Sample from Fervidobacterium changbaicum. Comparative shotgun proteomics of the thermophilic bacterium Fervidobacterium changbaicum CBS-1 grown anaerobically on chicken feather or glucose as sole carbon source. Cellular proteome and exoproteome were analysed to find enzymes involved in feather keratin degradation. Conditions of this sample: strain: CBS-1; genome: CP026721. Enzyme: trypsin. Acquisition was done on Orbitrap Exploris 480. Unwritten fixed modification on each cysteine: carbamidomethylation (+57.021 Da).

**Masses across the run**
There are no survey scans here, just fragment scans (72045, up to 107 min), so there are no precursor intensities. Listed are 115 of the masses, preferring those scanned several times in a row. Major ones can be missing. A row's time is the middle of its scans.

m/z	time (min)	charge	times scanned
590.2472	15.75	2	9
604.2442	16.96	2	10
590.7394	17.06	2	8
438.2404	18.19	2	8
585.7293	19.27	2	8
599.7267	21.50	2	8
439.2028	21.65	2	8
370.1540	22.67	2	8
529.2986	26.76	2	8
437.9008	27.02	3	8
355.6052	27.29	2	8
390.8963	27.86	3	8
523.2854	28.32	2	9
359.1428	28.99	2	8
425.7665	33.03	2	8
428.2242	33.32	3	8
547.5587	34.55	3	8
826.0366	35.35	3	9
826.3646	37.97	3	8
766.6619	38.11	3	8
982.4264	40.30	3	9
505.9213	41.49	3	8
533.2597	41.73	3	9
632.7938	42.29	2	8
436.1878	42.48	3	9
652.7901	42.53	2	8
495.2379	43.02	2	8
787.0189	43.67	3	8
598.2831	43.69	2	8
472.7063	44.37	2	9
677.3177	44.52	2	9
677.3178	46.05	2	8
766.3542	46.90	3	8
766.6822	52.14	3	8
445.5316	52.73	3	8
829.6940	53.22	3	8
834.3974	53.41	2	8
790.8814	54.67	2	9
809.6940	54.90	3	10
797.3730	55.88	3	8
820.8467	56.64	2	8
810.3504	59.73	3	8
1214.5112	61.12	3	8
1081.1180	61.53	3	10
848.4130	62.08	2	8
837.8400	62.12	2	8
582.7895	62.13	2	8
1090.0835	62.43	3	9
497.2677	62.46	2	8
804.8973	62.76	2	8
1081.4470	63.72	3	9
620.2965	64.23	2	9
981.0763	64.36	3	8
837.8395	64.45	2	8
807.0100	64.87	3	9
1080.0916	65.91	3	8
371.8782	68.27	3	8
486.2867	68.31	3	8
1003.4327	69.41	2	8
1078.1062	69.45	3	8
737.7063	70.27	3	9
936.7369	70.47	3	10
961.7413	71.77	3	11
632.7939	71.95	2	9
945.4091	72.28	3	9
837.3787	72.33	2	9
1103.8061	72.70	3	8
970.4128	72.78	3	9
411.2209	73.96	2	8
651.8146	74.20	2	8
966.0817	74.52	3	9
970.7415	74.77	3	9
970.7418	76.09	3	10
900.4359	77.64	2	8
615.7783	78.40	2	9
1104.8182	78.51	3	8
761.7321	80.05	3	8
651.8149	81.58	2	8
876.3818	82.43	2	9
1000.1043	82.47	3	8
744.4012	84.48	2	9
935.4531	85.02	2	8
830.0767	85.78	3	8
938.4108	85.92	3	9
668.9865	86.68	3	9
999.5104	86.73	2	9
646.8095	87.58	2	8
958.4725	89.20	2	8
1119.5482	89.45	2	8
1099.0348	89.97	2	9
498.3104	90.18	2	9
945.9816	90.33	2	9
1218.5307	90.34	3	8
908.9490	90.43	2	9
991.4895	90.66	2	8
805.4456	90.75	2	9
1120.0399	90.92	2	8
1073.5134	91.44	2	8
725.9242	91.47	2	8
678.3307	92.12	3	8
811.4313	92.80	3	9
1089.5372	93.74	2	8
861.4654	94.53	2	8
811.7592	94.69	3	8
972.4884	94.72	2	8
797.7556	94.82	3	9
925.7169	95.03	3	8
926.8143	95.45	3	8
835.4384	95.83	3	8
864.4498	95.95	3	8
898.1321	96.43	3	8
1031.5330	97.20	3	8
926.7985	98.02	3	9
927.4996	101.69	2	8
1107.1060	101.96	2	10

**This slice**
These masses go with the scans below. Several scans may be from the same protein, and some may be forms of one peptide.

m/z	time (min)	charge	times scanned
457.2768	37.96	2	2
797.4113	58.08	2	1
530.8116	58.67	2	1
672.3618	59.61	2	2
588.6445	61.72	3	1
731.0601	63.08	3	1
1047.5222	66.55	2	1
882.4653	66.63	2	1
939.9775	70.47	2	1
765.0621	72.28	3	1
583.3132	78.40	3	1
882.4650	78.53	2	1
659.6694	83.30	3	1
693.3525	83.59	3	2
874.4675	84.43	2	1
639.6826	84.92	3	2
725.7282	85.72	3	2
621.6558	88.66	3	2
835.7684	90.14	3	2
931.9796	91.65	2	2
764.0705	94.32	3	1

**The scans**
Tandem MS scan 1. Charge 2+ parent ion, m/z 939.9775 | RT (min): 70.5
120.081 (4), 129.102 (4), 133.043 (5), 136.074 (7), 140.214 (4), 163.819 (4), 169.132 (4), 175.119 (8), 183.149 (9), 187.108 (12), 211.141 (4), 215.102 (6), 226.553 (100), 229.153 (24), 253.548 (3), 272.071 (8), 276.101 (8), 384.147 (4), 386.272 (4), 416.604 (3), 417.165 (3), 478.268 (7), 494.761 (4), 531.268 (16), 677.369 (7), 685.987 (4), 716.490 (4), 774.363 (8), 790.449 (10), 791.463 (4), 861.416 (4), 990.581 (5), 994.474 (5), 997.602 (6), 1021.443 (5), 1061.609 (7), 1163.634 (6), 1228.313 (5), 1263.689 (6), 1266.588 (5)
Peak annotations: 129.102 y1-H2O | 187.108 a2 | 215.102 b2 | 478.268 y4 | 677.369 y6 | 790.449 y7 | 990.581 y9 | 997.602 y10-CH4SO | 1061.609 y10 | 1263.689 y12
Likeliest peptide: DVAGDGTTTATVLAQAM(+15.99)IK, 90%

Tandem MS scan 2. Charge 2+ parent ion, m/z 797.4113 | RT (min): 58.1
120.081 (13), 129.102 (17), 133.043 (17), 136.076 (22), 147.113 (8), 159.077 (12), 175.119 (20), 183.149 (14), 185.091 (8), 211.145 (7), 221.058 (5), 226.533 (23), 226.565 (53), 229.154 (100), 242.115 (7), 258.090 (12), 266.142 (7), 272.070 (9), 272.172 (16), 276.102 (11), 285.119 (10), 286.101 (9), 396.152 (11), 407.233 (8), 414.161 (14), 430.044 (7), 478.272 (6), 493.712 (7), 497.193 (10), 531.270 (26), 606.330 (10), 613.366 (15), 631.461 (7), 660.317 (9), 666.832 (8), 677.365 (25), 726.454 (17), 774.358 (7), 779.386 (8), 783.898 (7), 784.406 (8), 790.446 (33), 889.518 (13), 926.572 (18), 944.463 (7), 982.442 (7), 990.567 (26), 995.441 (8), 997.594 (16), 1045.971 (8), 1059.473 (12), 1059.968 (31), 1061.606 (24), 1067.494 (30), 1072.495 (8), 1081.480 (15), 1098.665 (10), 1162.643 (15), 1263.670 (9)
Relative to scan 1, this peptide measures about 285.13 Da lighter. The peaks in common include that scan's y4, y6, y7, y9 and y10.
Peak annotations: 129.102 y1-H2O | 147.113 y1 | 407.233 y3 | 414.161 b5-H2O | 478.272 y4 | 606.330 y5 | 613.366 y6-CH4SO | 677.365 y6 | 726.454 y7-CH4SO | 790.446 y7 | 889.518 y8 | 926.572 y9-CH4SO | 990.567 y9 | 1061.606 y10 | 1162.643 y11
Likeliest peptide: GDGTTTATVLAQAM(+15.99)IK, 99%

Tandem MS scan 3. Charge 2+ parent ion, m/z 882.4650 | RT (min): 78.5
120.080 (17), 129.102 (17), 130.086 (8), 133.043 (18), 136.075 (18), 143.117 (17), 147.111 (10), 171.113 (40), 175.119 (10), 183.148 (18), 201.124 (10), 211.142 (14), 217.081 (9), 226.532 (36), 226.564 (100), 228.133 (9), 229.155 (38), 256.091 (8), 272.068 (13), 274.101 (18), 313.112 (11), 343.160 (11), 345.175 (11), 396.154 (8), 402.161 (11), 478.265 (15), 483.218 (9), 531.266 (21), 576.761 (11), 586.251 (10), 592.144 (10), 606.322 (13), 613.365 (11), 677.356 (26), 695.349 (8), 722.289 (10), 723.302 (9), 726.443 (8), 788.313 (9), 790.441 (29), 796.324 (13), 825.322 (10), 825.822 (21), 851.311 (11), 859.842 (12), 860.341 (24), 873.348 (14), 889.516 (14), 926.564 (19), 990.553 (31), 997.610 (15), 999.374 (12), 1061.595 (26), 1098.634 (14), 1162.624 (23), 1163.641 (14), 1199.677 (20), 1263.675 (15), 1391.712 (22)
Relative to scan 1, the neutral mass is about 115.02 Da lighter. The peaks in common include scan 1's y4, y6, y7, y10 and y12.
Peak annotations: 129.102 y1-H2O | 130.086 y1-NH3 | 143.117 a2 | 147.111 y1 | 171.113 b2 | 228.133 b3 | 256.091 int DGT-H2O | 274.101 int DGT | 343.160 b4 | 478.265 y4 | 483.218 b6-H2O | 606.322 y5 | 613.365 y6-CH4SO | 677.356 y6 | 726.443 y7-CH4SO | 790.441 y7 | 889.516 y8 | 926.564 y9-CH4SO | 990.553 y9 | 1061.595 y10 | 1098.634 y11-CH4SO | 1162.624 y11 | 1263.675 y12
Likeliest peptide: VAGDGTTTATVLAQAM(+15.99)IK, 99%

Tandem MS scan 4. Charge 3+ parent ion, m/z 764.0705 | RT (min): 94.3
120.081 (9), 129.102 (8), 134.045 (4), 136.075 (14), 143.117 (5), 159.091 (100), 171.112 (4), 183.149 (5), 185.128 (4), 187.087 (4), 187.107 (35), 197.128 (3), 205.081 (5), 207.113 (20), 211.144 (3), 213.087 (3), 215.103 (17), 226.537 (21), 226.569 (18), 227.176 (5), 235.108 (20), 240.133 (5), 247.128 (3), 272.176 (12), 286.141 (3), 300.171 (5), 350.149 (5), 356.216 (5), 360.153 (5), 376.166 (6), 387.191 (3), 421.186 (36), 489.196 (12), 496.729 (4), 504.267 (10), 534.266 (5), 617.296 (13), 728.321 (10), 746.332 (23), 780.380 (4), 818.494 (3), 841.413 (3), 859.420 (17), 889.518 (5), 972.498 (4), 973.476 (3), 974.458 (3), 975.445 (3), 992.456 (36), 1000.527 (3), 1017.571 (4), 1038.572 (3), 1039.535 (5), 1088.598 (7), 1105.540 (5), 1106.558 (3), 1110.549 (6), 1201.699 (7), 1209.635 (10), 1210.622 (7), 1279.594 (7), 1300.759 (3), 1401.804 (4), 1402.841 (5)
Relative to scan 1, this peptide measures about 411.25 Da heavier. Recurring here: scan 1's b2. Shifted by that mass: that scan's y4 to 889.518 (y8 here), y6 to 1088.598 (y10 here), y7 to 1201.699 (y11 here), y9 to 1401.804 (y13 here).
Peak annotations: 129.102 y1-H2O | 187.107 a2 | 215.103 b2 | 286.141 b3 | 818.494 y7 | 889.518 y8 | 1017.571 y9 | 1038.572 y21(2+) | 1088.598 y10 | 1201.699 y11 | 1300.759 y12 | 1401.804 y13
Likeliest peptide: DVAGDGTTTATVLAQAMIKEGLK, 90%

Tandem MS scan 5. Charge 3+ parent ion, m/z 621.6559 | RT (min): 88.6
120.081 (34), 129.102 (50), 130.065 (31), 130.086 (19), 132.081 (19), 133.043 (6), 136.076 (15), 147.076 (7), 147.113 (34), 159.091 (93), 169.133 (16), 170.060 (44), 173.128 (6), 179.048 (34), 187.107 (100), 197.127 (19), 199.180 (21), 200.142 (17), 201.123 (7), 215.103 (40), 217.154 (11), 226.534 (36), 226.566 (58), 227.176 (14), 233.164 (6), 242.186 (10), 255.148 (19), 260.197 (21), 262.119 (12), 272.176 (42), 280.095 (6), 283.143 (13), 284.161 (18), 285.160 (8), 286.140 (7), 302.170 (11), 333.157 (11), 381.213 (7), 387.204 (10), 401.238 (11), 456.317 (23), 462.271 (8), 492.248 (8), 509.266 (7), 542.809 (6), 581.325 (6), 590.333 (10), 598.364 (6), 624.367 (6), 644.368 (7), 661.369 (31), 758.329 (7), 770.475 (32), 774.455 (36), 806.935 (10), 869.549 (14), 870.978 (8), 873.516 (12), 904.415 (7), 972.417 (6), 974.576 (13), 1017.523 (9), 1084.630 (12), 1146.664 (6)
Relative to scan 1, this peptide measures about 15.99 Da lighter. Shared peaks include scan 1's b2. Moved by the same mass: scan 1's y4 to 462.271, y6 to 661.369, y7 to 774.455, y9 to 974.576.
Peak annotations: 129.102 y1-H2O | 130.086 y1-NH3 | 147.113 y1 | 187.107 a2 | 215.103 b2 | 242.186 y2-H2O | 260.197 y2 | 286.140 b3 | 462.271 y4 | 590.333 y5 | 661.369 y6 | 774.455 y7 | 873.516 y8 | 972.417 b11-H2O | 974.576 y9 | 1146.664 y11
Likeliest peptide: DVAGDGTTTATVLAQAMIK, 99%

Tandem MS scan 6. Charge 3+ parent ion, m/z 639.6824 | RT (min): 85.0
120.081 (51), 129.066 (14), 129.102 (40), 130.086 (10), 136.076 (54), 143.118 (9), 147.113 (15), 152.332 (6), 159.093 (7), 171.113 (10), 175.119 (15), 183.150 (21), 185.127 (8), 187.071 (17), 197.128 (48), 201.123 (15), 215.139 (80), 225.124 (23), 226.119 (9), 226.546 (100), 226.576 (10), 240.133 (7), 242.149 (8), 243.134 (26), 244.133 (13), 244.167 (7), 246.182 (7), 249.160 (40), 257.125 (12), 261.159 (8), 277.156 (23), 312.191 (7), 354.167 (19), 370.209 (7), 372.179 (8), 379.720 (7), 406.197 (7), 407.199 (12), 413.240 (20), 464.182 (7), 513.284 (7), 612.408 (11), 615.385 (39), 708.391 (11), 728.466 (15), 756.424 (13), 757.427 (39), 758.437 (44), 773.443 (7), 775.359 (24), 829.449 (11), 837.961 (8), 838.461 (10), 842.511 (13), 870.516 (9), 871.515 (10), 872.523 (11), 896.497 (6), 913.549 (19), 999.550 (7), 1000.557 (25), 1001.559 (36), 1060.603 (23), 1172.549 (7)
Peak annotations: 120.081 imm F | 129.102 y1-H2O | 130.086 y1-NH3 | 147.113 y1 | 215.139 a2 | 225.124 b2-H2O | 242.149 int LGA | 243.134 b2 | 244.167 y4(2+) | 246.182 y2 | 257.125 int GAQ | 354.167 b3-H2O | 370.209 int LGAQ | 372.179 b3 | 413.240 y8-NH3(2+) | 615.385 y6 | 708.391 y13-NH3(2+) | 728.466 y7 | 773.443 y14(2+) | 829.449 y15-NH3(2+) | 837.961 y15(2+) | 838.461 y15(2+) 13C | 842.511 y8 | 913.549 y9 | 1060.603 y10 | 1172.549 b10-NH3
Likeliest peptide: EIELEDKFANLGAQLVK, 99%

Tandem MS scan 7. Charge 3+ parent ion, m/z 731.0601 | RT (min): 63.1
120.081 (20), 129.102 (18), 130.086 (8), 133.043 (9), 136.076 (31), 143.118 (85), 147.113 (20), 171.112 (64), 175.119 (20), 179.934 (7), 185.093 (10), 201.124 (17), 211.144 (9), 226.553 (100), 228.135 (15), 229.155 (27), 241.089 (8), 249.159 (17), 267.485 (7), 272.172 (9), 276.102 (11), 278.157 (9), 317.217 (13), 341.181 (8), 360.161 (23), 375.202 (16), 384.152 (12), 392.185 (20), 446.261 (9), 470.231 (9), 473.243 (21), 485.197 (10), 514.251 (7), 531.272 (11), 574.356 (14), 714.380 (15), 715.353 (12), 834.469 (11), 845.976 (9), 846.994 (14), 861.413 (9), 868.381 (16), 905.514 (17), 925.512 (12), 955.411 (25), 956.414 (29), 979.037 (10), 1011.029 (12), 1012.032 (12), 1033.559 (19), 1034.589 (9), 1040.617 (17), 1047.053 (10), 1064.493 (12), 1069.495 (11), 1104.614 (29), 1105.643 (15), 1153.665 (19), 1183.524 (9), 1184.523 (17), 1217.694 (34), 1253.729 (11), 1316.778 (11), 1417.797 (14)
Compared with scan 3, the neutral mass is about 427.24 Da heavier. Recurring here: that scan's b2, b3 and y1. Moved by the same mass: scan 3's y4 to 905.514 (y8 here), y5 to 1033.559 (y9 here), y6 to 1104.614 (y10 here), y7 to 1217.694 (y11 here), y8 to 1316.778 (y12 here).
Peak annotations: 129.102 y1-H2O | 130.086 y1-NH3 | 143.118 a2 | 147.113 y1 | 171.112 b2 | 228.135 b3 | 317.217 y3 | 446.261 y4 | 574.356 y5 | 834.469 y7 | 845.976 y16(2+) | 905.514 y8 | 979.037 y20-CH4SO(2+) | 1011.029 y20(2+) | 1033.559 y9 | 1040.617 y10-CH4SO | 1104.614 y10 | 1217.694 y11 | 1316.778 y12 | 1417.797 y13
Likeliest peptide: VAGDGTTTATVLAQAM(+15.99)IKEGLK, 99%

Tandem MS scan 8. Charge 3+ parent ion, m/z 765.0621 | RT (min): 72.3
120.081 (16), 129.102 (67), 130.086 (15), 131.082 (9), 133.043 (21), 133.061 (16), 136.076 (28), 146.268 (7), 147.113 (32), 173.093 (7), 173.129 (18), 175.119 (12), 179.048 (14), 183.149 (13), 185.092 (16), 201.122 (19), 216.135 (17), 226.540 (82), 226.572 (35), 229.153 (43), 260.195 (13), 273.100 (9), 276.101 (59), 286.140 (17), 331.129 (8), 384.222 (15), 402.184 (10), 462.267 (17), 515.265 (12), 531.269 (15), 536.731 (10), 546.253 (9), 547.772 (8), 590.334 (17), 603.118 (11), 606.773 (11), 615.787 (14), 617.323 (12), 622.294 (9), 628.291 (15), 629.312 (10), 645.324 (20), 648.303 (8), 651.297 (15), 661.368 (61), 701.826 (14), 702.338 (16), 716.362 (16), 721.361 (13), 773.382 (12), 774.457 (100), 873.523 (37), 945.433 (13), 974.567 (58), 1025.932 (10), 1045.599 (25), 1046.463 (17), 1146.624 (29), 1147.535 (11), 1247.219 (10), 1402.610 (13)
Against scan 5, the neutral mass is about 430.22 Da heavier. Shared peaks include that scan's y1, y2, y4, y5, y6, y7, y8 and y9. Shifted by that mass: that scan's b2 to 645.324 (b6 here), b3 to 716.362 (b7 here).
Peak annotations: 129.102 y1-H2O | 130.086 y1-NH3 | 147.113 y1 | 173.093 int TA | 173.129 int TV-CO | 201.122 int TV | 216.135 b2 | 260.195 y2 | 286.140 int DVA | 384.222 int LAQA | 402.184 int AQAM | 462.267 y4 | 546.253 b5 | 590.334 y5 | 615.787 b13-H2O(2+) | 617.323 a6 | 628.291 b6-NH3 | 645.324 b6 | 651.297 b14-H2O(2+) | 661.368 y6 | 701.826 b15-H2O(2+) | 716.362 b7 | 773.382 b8 | 774.457 y7 | 873.523 y8 | 945.433 b10 | 974.567 y9 | 1045.599 y10 | 1046.463 b11 | 1147.535 b12
Likeliest peptide: SKTNDVAGDGTTTATVLAQAMIK, 99%

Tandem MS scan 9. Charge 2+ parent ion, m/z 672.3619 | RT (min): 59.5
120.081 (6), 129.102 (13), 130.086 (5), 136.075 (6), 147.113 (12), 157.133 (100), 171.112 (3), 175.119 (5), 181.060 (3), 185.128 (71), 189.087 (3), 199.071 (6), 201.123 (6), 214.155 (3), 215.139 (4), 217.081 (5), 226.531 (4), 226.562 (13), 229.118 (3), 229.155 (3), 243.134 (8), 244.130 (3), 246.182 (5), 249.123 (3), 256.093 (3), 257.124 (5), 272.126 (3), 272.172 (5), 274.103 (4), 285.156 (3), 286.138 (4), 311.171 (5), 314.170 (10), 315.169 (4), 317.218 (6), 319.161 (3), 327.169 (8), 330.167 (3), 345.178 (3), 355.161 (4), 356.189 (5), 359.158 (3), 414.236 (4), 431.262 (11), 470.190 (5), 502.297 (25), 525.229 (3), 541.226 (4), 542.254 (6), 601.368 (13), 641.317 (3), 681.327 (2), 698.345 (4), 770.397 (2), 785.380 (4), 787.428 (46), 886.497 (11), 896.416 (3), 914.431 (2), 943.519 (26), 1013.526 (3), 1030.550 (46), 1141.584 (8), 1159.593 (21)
Peak annotations: 129.102 y1-H2O | 130.086 y1-NH3 | 147.113 y1 | 157.133 a2 | 171.112 int AV | 185.128 b2 | 189.087 int ES-CO | 199.071 int ES-H2O | 215.139 int LE-CO | 217.081 int ES | 229.155 y2-NH3 | 243.134 int LE | 244.130 int SGV | 246.182 y2 | 256.093 int ESG-H2O | 257.124 int ANA | 272.126 int GVD | 274.103 int ESG | 285.156 int VAN | 286.138 int VDA | 314.170 b3 | 317.218 y3 | 330.167 int LES | 356.189 int AVAN | 359.158 int SGVD | 414.236 y4-NH3 | 431.262 y4 | 502.297 y5 | 601.368 y6 | 770.397 y8-NH3 | 787.428 y8 | 886.497 y9 | 943.519 y10 | 1013.526 y11-NH3 | 1030.550 y11 | 1141.584 y12-H2O | 1159.593 y12
Likeliest peptide: ALESGVDAVANAVK, 99%

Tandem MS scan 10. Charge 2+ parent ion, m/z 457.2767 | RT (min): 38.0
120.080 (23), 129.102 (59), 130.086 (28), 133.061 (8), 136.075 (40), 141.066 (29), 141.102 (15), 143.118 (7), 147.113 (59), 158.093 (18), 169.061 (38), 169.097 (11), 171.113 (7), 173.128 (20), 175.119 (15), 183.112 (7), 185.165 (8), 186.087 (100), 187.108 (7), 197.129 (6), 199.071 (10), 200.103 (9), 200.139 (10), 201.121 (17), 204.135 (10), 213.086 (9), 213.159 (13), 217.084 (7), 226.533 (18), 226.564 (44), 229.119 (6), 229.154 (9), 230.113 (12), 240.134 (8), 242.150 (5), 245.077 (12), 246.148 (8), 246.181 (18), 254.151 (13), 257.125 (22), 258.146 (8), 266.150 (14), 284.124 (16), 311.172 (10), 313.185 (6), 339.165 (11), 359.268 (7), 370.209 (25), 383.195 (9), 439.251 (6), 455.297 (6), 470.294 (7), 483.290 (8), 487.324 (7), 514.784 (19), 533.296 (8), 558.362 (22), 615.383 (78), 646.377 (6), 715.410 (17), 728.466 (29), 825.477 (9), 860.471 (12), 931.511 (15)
Relative to scan 6, this peptide measures about 1003.49 Da lighter. The peaks in common include that scan's y1, y2, y6 and y7.
Peak annotations: 129.102 y1-H2O | 130.086 y1-NH3 | 147.113 y1 | 158.093 a2 | 169.061 b2-NH3 | 186.087 b2 | 229.154 y2-NH3 | 242.150 int LGA | 246.181 y2 | 257.125 int GAQ | 313.185 int AQL | 339.165 b4-NH3 | 359.268 y3 | 370.209 int LGAQ | 470.294 y4-NH3 | 487.324 y4 | 558.362 y5 | 615.383 y6 | 728.466 y7 | 825.477 y8-NH3
Likeliest peptide: ANLGAQLVK, 99%

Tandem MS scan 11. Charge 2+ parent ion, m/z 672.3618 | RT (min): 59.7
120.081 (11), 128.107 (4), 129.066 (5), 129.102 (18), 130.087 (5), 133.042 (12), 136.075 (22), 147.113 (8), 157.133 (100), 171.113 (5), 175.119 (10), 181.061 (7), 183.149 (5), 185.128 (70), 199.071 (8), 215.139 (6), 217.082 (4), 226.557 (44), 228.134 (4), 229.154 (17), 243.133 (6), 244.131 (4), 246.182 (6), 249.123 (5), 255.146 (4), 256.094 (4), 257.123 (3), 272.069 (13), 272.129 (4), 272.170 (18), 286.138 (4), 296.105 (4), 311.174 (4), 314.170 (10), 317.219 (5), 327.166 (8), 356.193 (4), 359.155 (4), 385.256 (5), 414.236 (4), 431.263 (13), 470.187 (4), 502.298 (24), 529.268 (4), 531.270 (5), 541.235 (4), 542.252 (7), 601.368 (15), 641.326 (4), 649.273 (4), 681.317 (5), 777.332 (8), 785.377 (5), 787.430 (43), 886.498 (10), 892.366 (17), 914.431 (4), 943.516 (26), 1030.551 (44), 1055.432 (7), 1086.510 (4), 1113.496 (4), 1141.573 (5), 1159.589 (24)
Same precursor as scan 9 and at about the same time. Recurring here: scan 9's y4, y5, y6, y8, y9, y10, y11 and y12.
Peak annotations: 129.102 y1-H2O | 130.087 y1-NH3 | 147.113 y1 | 157.133 a2 | 171.113 int AV | 185.128 b2 | 199.071 int ES-H2O | 215.139 int LE-CO | 217.082 int ES | 229.154 y2-NH3 | 243.133 int LE | 244.131 int SGV | 246.182 y2 | 257.123 int ANA | 286.138 int VDA | 314.170 b3 | 317.219 y3 | 356.193 int AVAN | 359.155 int SGVD | 414.236 y4-NH3 | 431.263 y4 | 502.298 y5 | 601.368 y6 | 787.430 y8 | 886.498 y9 | 943.516 y10 | 1030.551 y11 | 1141.573 y12-H2O | 1159.589 y12
Likeliest peptide: ALESGVDAVANAVK, 99%

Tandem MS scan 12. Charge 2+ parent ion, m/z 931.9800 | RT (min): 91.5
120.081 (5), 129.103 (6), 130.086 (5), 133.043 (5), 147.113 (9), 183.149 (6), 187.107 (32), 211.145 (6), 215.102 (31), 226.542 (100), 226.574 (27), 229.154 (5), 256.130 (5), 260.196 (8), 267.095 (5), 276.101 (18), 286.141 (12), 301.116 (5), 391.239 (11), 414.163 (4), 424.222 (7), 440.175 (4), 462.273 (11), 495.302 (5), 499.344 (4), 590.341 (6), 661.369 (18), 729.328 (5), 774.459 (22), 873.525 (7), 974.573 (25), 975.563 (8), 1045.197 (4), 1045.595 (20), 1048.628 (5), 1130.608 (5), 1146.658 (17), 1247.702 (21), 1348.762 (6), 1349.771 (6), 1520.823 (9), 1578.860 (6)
The same neutral mass as scan 5, in a different charge state, but 3 min later. Recurring here: that scan's y2, y4, y5, y6, y7, y8, y9 and y11.
Peak annotations: 129.103 y1-H2O | 130.086 y1-NH3 | 147.113 y1 | 187.107 a2 | 215.102 b2 | 260.196 y2 | 286.141 b3 | 301.116 int AGDG | 391.239 y3 | 440.175 b5-H2O | 462.273 y4 | 590.341 y5 | 661.369 y6 | 774.459 y7 | 873.525 y8 | 974.573 y9 | 1045.595 y10 | 1146.658 y11 | 1247.702 y12 | 1348.762 y13 | 1349.771 y13 13C | 1520.823 y15
Likeliest peptide: DVAGDGTTTATVLAQAMIK, 99%

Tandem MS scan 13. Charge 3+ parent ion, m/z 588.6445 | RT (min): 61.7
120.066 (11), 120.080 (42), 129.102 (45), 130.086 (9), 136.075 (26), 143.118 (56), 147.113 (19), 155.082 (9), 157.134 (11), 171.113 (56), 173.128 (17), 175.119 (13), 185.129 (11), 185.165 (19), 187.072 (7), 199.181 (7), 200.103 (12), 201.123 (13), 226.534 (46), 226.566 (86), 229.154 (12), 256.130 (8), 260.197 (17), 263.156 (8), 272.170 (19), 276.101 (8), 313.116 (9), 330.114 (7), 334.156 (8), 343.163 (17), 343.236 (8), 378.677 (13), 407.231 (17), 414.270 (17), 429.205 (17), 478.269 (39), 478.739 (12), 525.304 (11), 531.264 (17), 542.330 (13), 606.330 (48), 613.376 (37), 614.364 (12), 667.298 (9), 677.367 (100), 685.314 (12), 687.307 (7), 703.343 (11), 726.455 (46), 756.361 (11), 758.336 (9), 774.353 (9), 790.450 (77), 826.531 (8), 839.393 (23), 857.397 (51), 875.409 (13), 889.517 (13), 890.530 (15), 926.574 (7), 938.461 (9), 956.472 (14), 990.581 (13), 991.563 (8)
Same neutral mass as scan 3, in a different charge state, but 17 min earlier. Shared peaks include scan 3's b2, b4, y1, y4, y5, y6, y7 and y8.
Peak annotations: 129.102 y1-H2O | 130.086 y1-NH3 | 143.118 a2 | 147.113 y1 | 157.134 int LA-CO | 171.113 b2 | 173.128 int TV-CO | 185.129 int LA | 200.103 int AQ | 201.123 int TV | 260.197 y2 | 343.163 b4 | 343.236 y3-CH4SO | 407.231 y3 | 414.270 y4-CH4SO | 478.269 y4 | 542.330 y5-CH4SO | 606.330 y5 | 677.367 y6 | 685.314 b8-H2O | 726.455 y7-CH4SO | 756.361 b9-H2O | 774.353 b9 | 790.450 y7 | 857.397 b10-H2O | 875.409 b10 | 889.517 y8 | 956.472 b11-H2O
Likeliest peptide: VAGDGTTTATVLAQAM(+15.99)IK, 99%

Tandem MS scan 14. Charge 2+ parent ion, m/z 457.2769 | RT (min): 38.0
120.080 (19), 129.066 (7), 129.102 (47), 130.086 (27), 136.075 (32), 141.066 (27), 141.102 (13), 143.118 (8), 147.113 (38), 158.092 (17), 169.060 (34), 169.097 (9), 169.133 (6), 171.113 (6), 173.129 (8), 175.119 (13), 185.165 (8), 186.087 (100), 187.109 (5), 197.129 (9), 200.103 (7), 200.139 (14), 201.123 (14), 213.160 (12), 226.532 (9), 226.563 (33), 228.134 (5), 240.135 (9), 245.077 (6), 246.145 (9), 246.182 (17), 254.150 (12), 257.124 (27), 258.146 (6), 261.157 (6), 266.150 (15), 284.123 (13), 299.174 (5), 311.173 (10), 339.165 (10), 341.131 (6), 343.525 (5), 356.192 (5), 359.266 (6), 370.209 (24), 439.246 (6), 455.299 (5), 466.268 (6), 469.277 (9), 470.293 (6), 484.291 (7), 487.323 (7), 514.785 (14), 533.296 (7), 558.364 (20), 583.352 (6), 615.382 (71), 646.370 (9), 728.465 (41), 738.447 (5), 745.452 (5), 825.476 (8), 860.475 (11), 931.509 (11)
The same precursor as scan 10 and at about the same time. Shared peaks include that scan's b2, y1, y2, y3, y4, y5, y6 and y7.
Peak annotations: 129.066 int GA | 129.102 y1-H2O | 130.086 y1-NH3 | 143.118 int LG-CO | 147.113 y1 | 158.092 a2 | 169.060 b2-NH3 | 171.113 int LG | 185.165 int LV-CO | 186.087 b2 | 200.103 int AQ | 200.139 int NL-CO | 213.160 int LV | 228.134 int NL | 246.182 y2 | 257.124 int GAQ | 299.174 b3 | 339.165 b4-NH3 | 356.192 b4 | 359.266 y3 | 370.209 int LGAQ | 470.293 y4-NH3 | 487.323 y4 | 558.364 y5 | 615.382 y6 | 728.465 y7 | 825.476 y8-NH3
Likeliest peptide: ANLGAQLVK, 99%

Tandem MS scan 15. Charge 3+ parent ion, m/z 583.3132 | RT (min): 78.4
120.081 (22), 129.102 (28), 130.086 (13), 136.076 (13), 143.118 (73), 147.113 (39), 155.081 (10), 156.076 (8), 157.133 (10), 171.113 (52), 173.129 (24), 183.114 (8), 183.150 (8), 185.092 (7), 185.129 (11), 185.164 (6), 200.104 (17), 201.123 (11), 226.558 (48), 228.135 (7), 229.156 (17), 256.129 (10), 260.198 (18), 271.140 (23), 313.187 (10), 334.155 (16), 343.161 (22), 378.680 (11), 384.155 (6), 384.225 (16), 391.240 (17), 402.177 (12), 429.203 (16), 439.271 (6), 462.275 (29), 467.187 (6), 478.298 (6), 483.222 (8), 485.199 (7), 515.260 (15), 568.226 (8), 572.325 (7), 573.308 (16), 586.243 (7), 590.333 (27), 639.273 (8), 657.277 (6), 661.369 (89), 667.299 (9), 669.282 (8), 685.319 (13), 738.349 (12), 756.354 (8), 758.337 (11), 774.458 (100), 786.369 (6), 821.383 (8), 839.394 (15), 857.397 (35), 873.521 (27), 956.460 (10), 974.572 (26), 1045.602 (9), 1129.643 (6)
Against scan 13, the neutral mass is about 15.99 Da lighter. Shared peaks include that scan's b2, b4, y1 and y2. Moved by the same mass: that scan's y3 to 391.240, y4 to 462.275, y5 to 590.333, y6 to 661.369, y7 to 774.458.
Peak annotations: 129.102 y1-H2O | 130.086 y1-NH3 | 143.118 a2 | 147.113 y1 | 157.133 int LA-CO | 171.113 b2 | 173.129 int TV-CO | 183.114 int TV-H2O | 185.129 int LA | 200.104 int AQ | 201.123 int TV | 228.135 b3 | 260.198 y2 | 271.140 int AQA | 313.187 int LAQ | 343.161 b4 | 384.225 int LAQA | 391.240 y3 | 462.275 y4 | 483.222 b6-H2O | 573.308 y5-NH3 | 590.333 y5 | 661.369 y6 | 685.319 b8-H2O | 756.354 b9-H2O | 774.458 y7 | 857.397 b10-H2O | 873.521 y8 | 956.460 b11-H2O | 974.572 y9 | 1045.602 y10 | 1129.643 y11-NH3
Likeliest peptide: VAGDGTTTATVLAQAMIK, 99%

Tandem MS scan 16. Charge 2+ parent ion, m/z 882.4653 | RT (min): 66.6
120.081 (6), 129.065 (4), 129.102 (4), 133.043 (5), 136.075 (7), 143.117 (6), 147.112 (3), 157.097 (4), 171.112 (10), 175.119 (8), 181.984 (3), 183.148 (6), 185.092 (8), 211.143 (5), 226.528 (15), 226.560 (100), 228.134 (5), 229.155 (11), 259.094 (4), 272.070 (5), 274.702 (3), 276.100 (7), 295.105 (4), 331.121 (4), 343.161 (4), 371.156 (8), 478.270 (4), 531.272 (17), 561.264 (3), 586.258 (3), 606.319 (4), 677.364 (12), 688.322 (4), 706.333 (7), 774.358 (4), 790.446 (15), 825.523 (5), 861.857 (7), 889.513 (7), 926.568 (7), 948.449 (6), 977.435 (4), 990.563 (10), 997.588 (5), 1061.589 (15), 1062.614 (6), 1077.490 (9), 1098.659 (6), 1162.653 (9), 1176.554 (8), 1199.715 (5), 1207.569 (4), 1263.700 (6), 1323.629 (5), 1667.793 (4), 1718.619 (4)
The same precursor as scan 3, but 12 min earlier. The peaks in common include that scan's y4, y5, y6, y7, y8, y9, y10 and y12.
Peak annotations: 129.102 y1-H2O | 143.117 a2 | 147.112 y1 | 171.112 b2 | 228.134 b3 | 331.121 int GDGT | 343.161 b4 | 478.270 y4 | 606.319 y5 | 677.364 y6 | 774.358 b9 | 790.446 y7 | 825.523 y8-CH4SO | 889.513 y8 | 926.568 y9-CH4SO | 990.563 y9 | 1061.589 y10 | 1162.653 y11 | 1263.700 y12
Likeliest peptide: VAGDGTTTATVLAQAM(+15.99)IK, 99%

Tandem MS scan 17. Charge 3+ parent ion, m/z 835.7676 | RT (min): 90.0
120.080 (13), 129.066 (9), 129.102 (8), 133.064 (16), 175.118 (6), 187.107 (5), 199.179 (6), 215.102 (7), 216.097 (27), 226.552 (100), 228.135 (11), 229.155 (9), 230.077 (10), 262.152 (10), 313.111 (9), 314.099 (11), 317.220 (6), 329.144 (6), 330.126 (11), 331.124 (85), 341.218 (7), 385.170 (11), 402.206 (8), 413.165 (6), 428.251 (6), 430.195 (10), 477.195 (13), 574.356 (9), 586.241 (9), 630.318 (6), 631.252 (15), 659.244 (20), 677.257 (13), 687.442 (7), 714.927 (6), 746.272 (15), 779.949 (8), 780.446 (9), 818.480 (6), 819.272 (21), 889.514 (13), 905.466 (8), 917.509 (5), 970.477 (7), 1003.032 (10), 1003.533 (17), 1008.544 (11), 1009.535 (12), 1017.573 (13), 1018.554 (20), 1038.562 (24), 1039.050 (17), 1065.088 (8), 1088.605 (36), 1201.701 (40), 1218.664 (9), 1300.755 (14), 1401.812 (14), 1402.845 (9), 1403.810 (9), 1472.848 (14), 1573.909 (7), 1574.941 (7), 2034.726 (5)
Compared with scan 4, this peptide measures about 215.09 Da heavier. The peaks in common include scan 4's y7, y8, y9, y10, y11, y12, y13 and y21(2+). Shifted by that mass: that scan's b2 to 430.195 (b4 here).
Peak annotations: 129.066 int AG | 129.102 y1-H2O | 187.107 int DV-CO | 215.102 int DV | 216.097 b2 | 228.135 int VAG | 230.077 int ND | 313.111 b3-H2O | 314.099 b3-NH3 | 317.220 y3 | 329.144 int NDV | 331.124 b3 | 413.165 b4-NH3 | 428.251 y4-H2O | 430.195 b4 | 574.356 y5 | 687.442 y6 | 818.480 y7 | 889.514 y8 | 1003.032 y20(2+) | 1003.533 y20(2+) 13C | 1017.573 y9 | 1038.562 y21(2+) | 1088.605 y10 | 1201.701 y11 | 1300.755 y12 | 1401.812 y13 | 1472.848 y14 | 1573.909 y15
Likeliest peptide: TNDVAGDGTTTATVLAQAMIKEGLK, 99%

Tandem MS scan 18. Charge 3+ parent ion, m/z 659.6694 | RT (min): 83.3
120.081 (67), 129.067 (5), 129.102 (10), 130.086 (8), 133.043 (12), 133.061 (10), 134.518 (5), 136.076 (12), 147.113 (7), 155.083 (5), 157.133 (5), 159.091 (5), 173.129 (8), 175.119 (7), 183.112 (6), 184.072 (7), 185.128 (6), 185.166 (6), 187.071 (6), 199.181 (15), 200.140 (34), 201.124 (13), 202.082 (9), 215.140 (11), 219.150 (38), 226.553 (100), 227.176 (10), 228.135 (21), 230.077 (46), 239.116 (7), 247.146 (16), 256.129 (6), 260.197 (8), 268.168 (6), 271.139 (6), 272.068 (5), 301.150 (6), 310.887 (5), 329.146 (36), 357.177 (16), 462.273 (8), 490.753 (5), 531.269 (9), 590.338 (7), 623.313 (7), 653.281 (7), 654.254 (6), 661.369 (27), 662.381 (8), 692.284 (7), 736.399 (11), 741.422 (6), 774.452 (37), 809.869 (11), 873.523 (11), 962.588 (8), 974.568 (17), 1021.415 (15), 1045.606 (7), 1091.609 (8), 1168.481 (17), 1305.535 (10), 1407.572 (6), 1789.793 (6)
Against scan 5, the neutral mass is about 114.04 Da heavier. The peaks in common include that scan's y1, y2, y4, y5, y6, y7, y8 and y9. Moved by the same mass: that scan's b2 to 329.146 (b3 here).
Peak annotations: 129.102 y1-H2O | 130.086 y1-NH3 | 147.113 y1 | 202.082 a2 | 228.135 int VAG | 230.077 b2 | 260.197 y2 | 271.139 int AQA | 301.150 a3 | 329.146 b3 | 462.273 y4 | 590.338 y5 | 661.369 y6 | 774.452 y7 | 873.523 y8 | 974.568 y9 | 1045.606 y10
Likeliest peptide: NDVAGDGTTTATVLAQAMIK, 99%

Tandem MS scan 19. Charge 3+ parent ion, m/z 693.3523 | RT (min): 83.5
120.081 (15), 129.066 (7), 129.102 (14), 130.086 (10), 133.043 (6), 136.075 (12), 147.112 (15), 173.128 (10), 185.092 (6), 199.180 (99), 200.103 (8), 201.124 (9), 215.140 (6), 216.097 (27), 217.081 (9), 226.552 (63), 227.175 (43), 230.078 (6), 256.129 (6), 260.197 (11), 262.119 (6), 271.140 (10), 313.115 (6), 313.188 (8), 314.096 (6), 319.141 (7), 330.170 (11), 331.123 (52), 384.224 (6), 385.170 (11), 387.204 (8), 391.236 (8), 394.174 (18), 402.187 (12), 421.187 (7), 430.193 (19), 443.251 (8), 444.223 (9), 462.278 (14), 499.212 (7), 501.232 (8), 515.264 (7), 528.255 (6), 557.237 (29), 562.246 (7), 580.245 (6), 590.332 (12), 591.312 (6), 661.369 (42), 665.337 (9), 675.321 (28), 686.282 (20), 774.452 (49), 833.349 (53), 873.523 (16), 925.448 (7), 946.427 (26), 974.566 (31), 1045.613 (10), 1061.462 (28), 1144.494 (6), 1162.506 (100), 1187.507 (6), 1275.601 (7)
Compared with scan 18, this peptide measures about 101.05 Da heavier. Shared peaks include that scan's y2, y4, y5, y6, y7, y8, y9 and y10. Shifted by that mass: that scan's b2 to 331.123 (b3 here), b3 to 430.193 (b4 here).
Peak annotations: 129.102 y1-H2O | 130.086 y1-NH3 | 147.112 y1 | 216.097 b2 | 230.078 int GDG | 260.197 y2 | 271.140 int AQA | 313.115 b3-H2O | 313.188 int LAQ | 314.096 b3-NH3 | 331.123 b3 | 384.224 int LAQA | 391.236 y3 | 430.193 b4 | 462.278 y4 | 501.232 b5 | 590.332 y5 | 661.369 y6 | 774.452 y7 | 873.523 y8 | 974.566 y9 | 1045.613 y10 | 1187.507 b13-H2O
Likeliest peptide: TNDVAGDGTTTATVLAQAMIK, 99%

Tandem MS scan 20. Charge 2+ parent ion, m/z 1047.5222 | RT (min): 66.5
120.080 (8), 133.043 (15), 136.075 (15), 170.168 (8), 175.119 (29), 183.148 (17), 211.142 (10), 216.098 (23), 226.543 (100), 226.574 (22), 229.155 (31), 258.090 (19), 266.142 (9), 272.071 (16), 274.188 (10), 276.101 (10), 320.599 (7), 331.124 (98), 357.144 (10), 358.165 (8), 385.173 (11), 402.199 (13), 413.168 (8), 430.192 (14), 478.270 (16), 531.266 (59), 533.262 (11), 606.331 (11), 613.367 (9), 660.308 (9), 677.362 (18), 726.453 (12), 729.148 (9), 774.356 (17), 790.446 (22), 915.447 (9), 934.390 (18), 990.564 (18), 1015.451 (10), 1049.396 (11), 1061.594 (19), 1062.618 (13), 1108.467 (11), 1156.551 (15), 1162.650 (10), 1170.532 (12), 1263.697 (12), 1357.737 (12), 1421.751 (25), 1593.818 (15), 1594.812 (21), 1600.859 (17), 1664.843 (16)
Relative to scan 19, this peptide measures about 15.99 Da heavier. Recurring here: scan 19's b2, b3 and b4. Moved by the same mass: that scan's y4 to 478.270, y5 to 606.331, y6 to 677.362, y7 to 790.446, y9 to 990.564.
Peak annotations: 216.098 b2 | 331.124 b3 | 402.199 a4 | 413.168 b4-NH3 | 430.192 b4 | 478.270 y4 | 606.331 y5 | 613.367 y6-CH4SO | 677.362 y6 | 726.453 y7-CH4SO | 790.446 y7 | 990.564 y9 | 1061.594 y10 | 1162.650 y11 | 1263.697 y12 | 1421.751 y14 | 1593.818 y16 | 1594.812 y16 13C | 1600.859 y17-CH4SO | 1664.843 y17
Likeliest peptide: TNDVAGDGTTTATVLAQAM(+15.99)IK, 99%

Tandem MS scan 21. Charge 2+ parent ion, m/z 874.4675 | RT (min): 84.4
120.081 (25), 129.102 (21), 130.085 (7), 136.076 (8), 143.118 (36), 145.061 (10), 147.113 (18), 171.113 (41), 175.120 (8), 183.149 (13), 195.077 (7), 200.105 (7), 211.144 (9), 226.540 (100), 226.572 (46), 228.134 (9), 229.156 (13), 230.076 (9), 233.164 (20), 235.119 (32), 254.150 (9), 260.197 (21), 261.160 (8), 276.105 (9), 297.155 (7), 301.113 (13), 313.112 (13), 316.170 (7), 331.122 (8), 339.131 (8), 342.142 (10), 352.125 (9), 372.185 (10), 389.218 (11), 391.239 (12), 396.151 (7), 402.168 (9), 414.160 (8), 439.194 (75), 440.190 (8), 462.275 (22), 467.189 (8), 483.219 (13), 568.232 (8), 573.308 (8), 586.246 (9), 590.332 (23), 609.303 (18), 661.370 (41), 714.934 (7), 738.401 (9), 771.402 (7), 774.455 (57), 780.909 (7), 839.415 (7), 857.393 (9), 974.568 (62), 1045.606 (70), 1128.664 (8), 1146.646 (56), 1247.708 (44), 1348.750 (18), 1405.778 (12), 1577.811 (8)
The same neutral mass as scan 15, at another charge, but 6 min later. The peaks in common include that scan's y2, y3, y4, y5, y6, y7, y9 and y10.
Peak annotations: 129.102 y1-H2O | 130.085 y1-NH3 | 143.118 a2 | 147.113 y1 | 171.113 b2 | 200.105 int AQ | 228.134 b3 | 230.076 int GDG | 260.197 y2 | 301.113 int AGDG | 316.170 int AMI | 391.239 y3 | 462.275 y4 | 483.219 b6-H2O | 573.308 y5-NH3 | 590.332 y5 | 661.370 y6 | 774.455 y7 | 780.909 y16-NH3(2+) | 857.393 b10-H2O | 974.568 y9 | 1045.606 y10 | 1146.646 y11 | 1247.708 y12 | 1348.750 y13 | 1405.778 y14 | 1577.811 y16
Likeliest peptide: VAGDGTTTATVLAQAMIK, 99%

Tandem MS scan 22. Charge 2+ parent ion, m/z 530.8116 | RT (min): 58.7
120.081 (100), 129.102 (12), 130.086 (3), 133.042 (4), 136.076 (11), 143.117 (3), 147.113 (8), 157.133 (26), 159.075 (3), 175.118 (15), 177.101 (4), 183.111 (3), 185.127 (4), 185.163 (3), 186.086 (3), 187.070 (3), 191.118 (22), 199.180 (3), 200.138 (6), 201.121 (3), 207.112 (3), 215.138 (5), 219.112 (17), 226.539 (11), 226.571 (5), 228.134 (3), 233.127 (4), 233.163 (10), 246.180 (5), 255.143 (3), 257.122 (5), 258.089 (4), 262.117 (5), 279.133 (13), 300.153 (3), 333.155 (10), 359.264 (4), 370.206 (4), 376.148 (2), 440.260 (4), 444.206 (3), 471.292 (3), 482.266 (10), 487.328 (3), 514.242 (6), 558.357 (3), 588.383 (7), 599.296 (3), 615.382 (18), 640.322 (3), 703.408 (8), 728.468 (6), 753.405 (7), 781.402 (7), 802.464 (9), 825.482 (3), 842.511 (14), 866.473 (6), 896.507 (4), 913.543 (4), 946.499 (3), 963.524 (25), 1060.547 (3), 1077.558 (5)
Compared with scan 14, this peptide measures about 147.07 Da heavier. Shared peaks include that scan's y1, y2, y3, y4, y5, y6 and y7. Shifted by that mass: scan 14's b2 to 333.155 (b3 here).
Peak annotations: 120.081 imm F | 129.102 y1-H2O | 130.086 y1-NH3 | 147.113 y1 | 186.086 int AN | 191.118 a2 | 200.138 int NL-CO | 219.112 b2 | 228.134 int NL | 246.180 y2 | 257.122 int GAQ | 333.155 b3 | 359.264 y3 | 370.206 int LGAQ | 487.328 y4 | 558.357 y5 | 615.382 y6 | 728.468 y7 | 825.482 y8-NH3 | 842.511 y8 | 896.507 b9-H2O | 913.543 y9
Likeliest peptide: FANLGAQLVK, 99%

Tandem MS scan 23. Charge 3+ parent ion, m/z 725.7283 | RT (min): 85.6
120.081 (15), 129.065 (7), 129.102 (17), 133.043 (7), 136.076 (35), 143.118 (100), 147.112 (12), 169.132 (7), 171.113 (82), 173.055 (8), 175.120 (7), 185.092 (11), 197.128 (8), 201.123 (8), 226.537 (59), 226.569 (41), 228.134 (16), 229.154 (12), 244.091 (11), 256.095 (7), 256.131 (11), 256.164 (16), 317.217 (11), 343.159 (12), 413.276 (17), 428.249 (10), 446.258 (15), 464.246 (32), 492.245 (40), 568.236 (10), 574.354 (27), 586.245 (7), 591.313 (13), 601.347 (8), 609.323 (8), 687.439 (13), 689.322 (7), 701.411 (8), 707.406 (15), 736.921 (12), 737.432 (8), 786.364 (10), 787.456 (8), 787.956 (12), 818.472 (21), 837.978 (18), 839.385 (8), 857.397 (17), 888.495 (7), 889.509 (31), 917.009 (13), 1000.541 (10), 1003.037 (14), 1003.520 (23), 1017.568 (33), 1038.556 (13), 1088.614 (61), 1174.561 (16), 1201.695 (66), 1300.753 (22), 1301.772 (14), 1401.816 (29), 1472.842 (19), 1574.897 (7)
Compared with scan 7, the neutral mass is about 16.00 Da lighter. Shared peaks include scan 7's b2, b3, y1, y3, y4 and y5. Shifted by that mass: that scan's y7 to 818.472, y8 to 889.509, y9 to 1017.568, y10 to 1088.614, y11 to 1201.695.
Peak annotations: 129.065 int AG | 129.102 y1-H2O | 143.118 a2 | 147.112 y1 | 171.113 b2 | 173.055 int GD | 201.123 int TV | 228.134 b3 | 244.091 int AGD | 317.217 y3 | 343.159 b4 | 428.249 y4-H2O | 446.258 y4 | 574.354 y5 | 601.347 y11(2+) | 687.439 y6 | 701.411 y13(2+) | 736.921 y14(2+) | 787.456 y15(2+) | 787.956 y15(2+) 13C | 818.472 y7 | 837.978 y16(2+) | 857.397 b10-H2O | 888.495 y17(2+) | 889.509 y8 | 917.009 y18(2+) | 1000.541 y9-NH3 | 1003.037 y20(2+) | 1017.568 y9 | 1038.556 y21(2+) | 1088.614 y10 | 1201.695 y11 | 1300.753 y12 | 1401.816 y13 | 1472.842 y14
Likeliest peptide: VAGDGTTTATVLAQAMIKEGLK, 99%

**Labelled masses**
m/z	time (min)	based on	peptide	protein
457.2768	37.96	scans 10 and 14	ANLGAQLVK	groL
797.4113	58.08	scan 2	GDGTTTATVLAQAM(+15.99)IK	groL
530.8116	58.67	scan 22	FANLGAQLVK	groL
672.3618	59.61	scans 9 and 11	ALESGVDAVANAVK	groL
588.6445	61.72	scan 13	VAGDGTTTATVLAQAM(+15.99)IK	groL
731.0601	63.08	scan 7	VAGDGTTTATVLAQAM(+15.99)IKEGLK	groL
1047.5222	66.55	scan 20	TNDVAGDGTTTATVLAQAM(+15.99)IK	groL
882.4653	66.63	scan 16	VAGDGTTTATVLAQAM(+15.99)IK	groL
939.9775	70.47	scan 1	DVAGDGTTTATVLAQAM(+15.99)IK	groL
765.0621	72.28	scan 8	SKTNDVAGDGTTTATVLAQAMIK	groL
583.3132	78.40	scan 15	VAGDGTTTATVLAQAMIK	groL
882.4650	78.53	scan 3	VAGDGTTTATVLAQAM(+15.99)IK	groL
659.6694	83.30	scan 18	NDVAGDGTTTATVLAQAMIK	groL
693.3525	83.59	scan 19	TNDVAGDGTTTATVLAQAMIK	groL
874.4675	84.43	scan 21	VAGDGTTTATVLAQAMIK	groL
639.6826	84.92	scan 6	EIELEDKFANLGAQLVK	groL
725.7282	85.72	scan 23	VAGDGTTTATVLAQAMIKEGLK	groL
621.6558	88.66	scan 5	DVAGDGTTTATVLAQAMIK	groL
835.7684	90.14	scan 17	TNDVAGDGTTTATVLAQAMIKEGLK	groL
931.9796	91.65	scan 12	DVAGDGTTTATVLAQAMIK	groL
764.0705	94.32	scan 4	DVAGDGTTTATVLAQAMIKEGLK	groL

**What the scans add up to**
- Scans 1, 2, 3, 4, 5, 6, 7, 8, 9, 10, 11, 12, 13, 14, 15, 16, 17, 18, 19, 20, 21, 22 and 23: 13 peptides of Chaperonin GroEL (groL, A0ABX5QTC8). These scans cover residues 14-27, 58-74 and 78-104 of its 538 residues.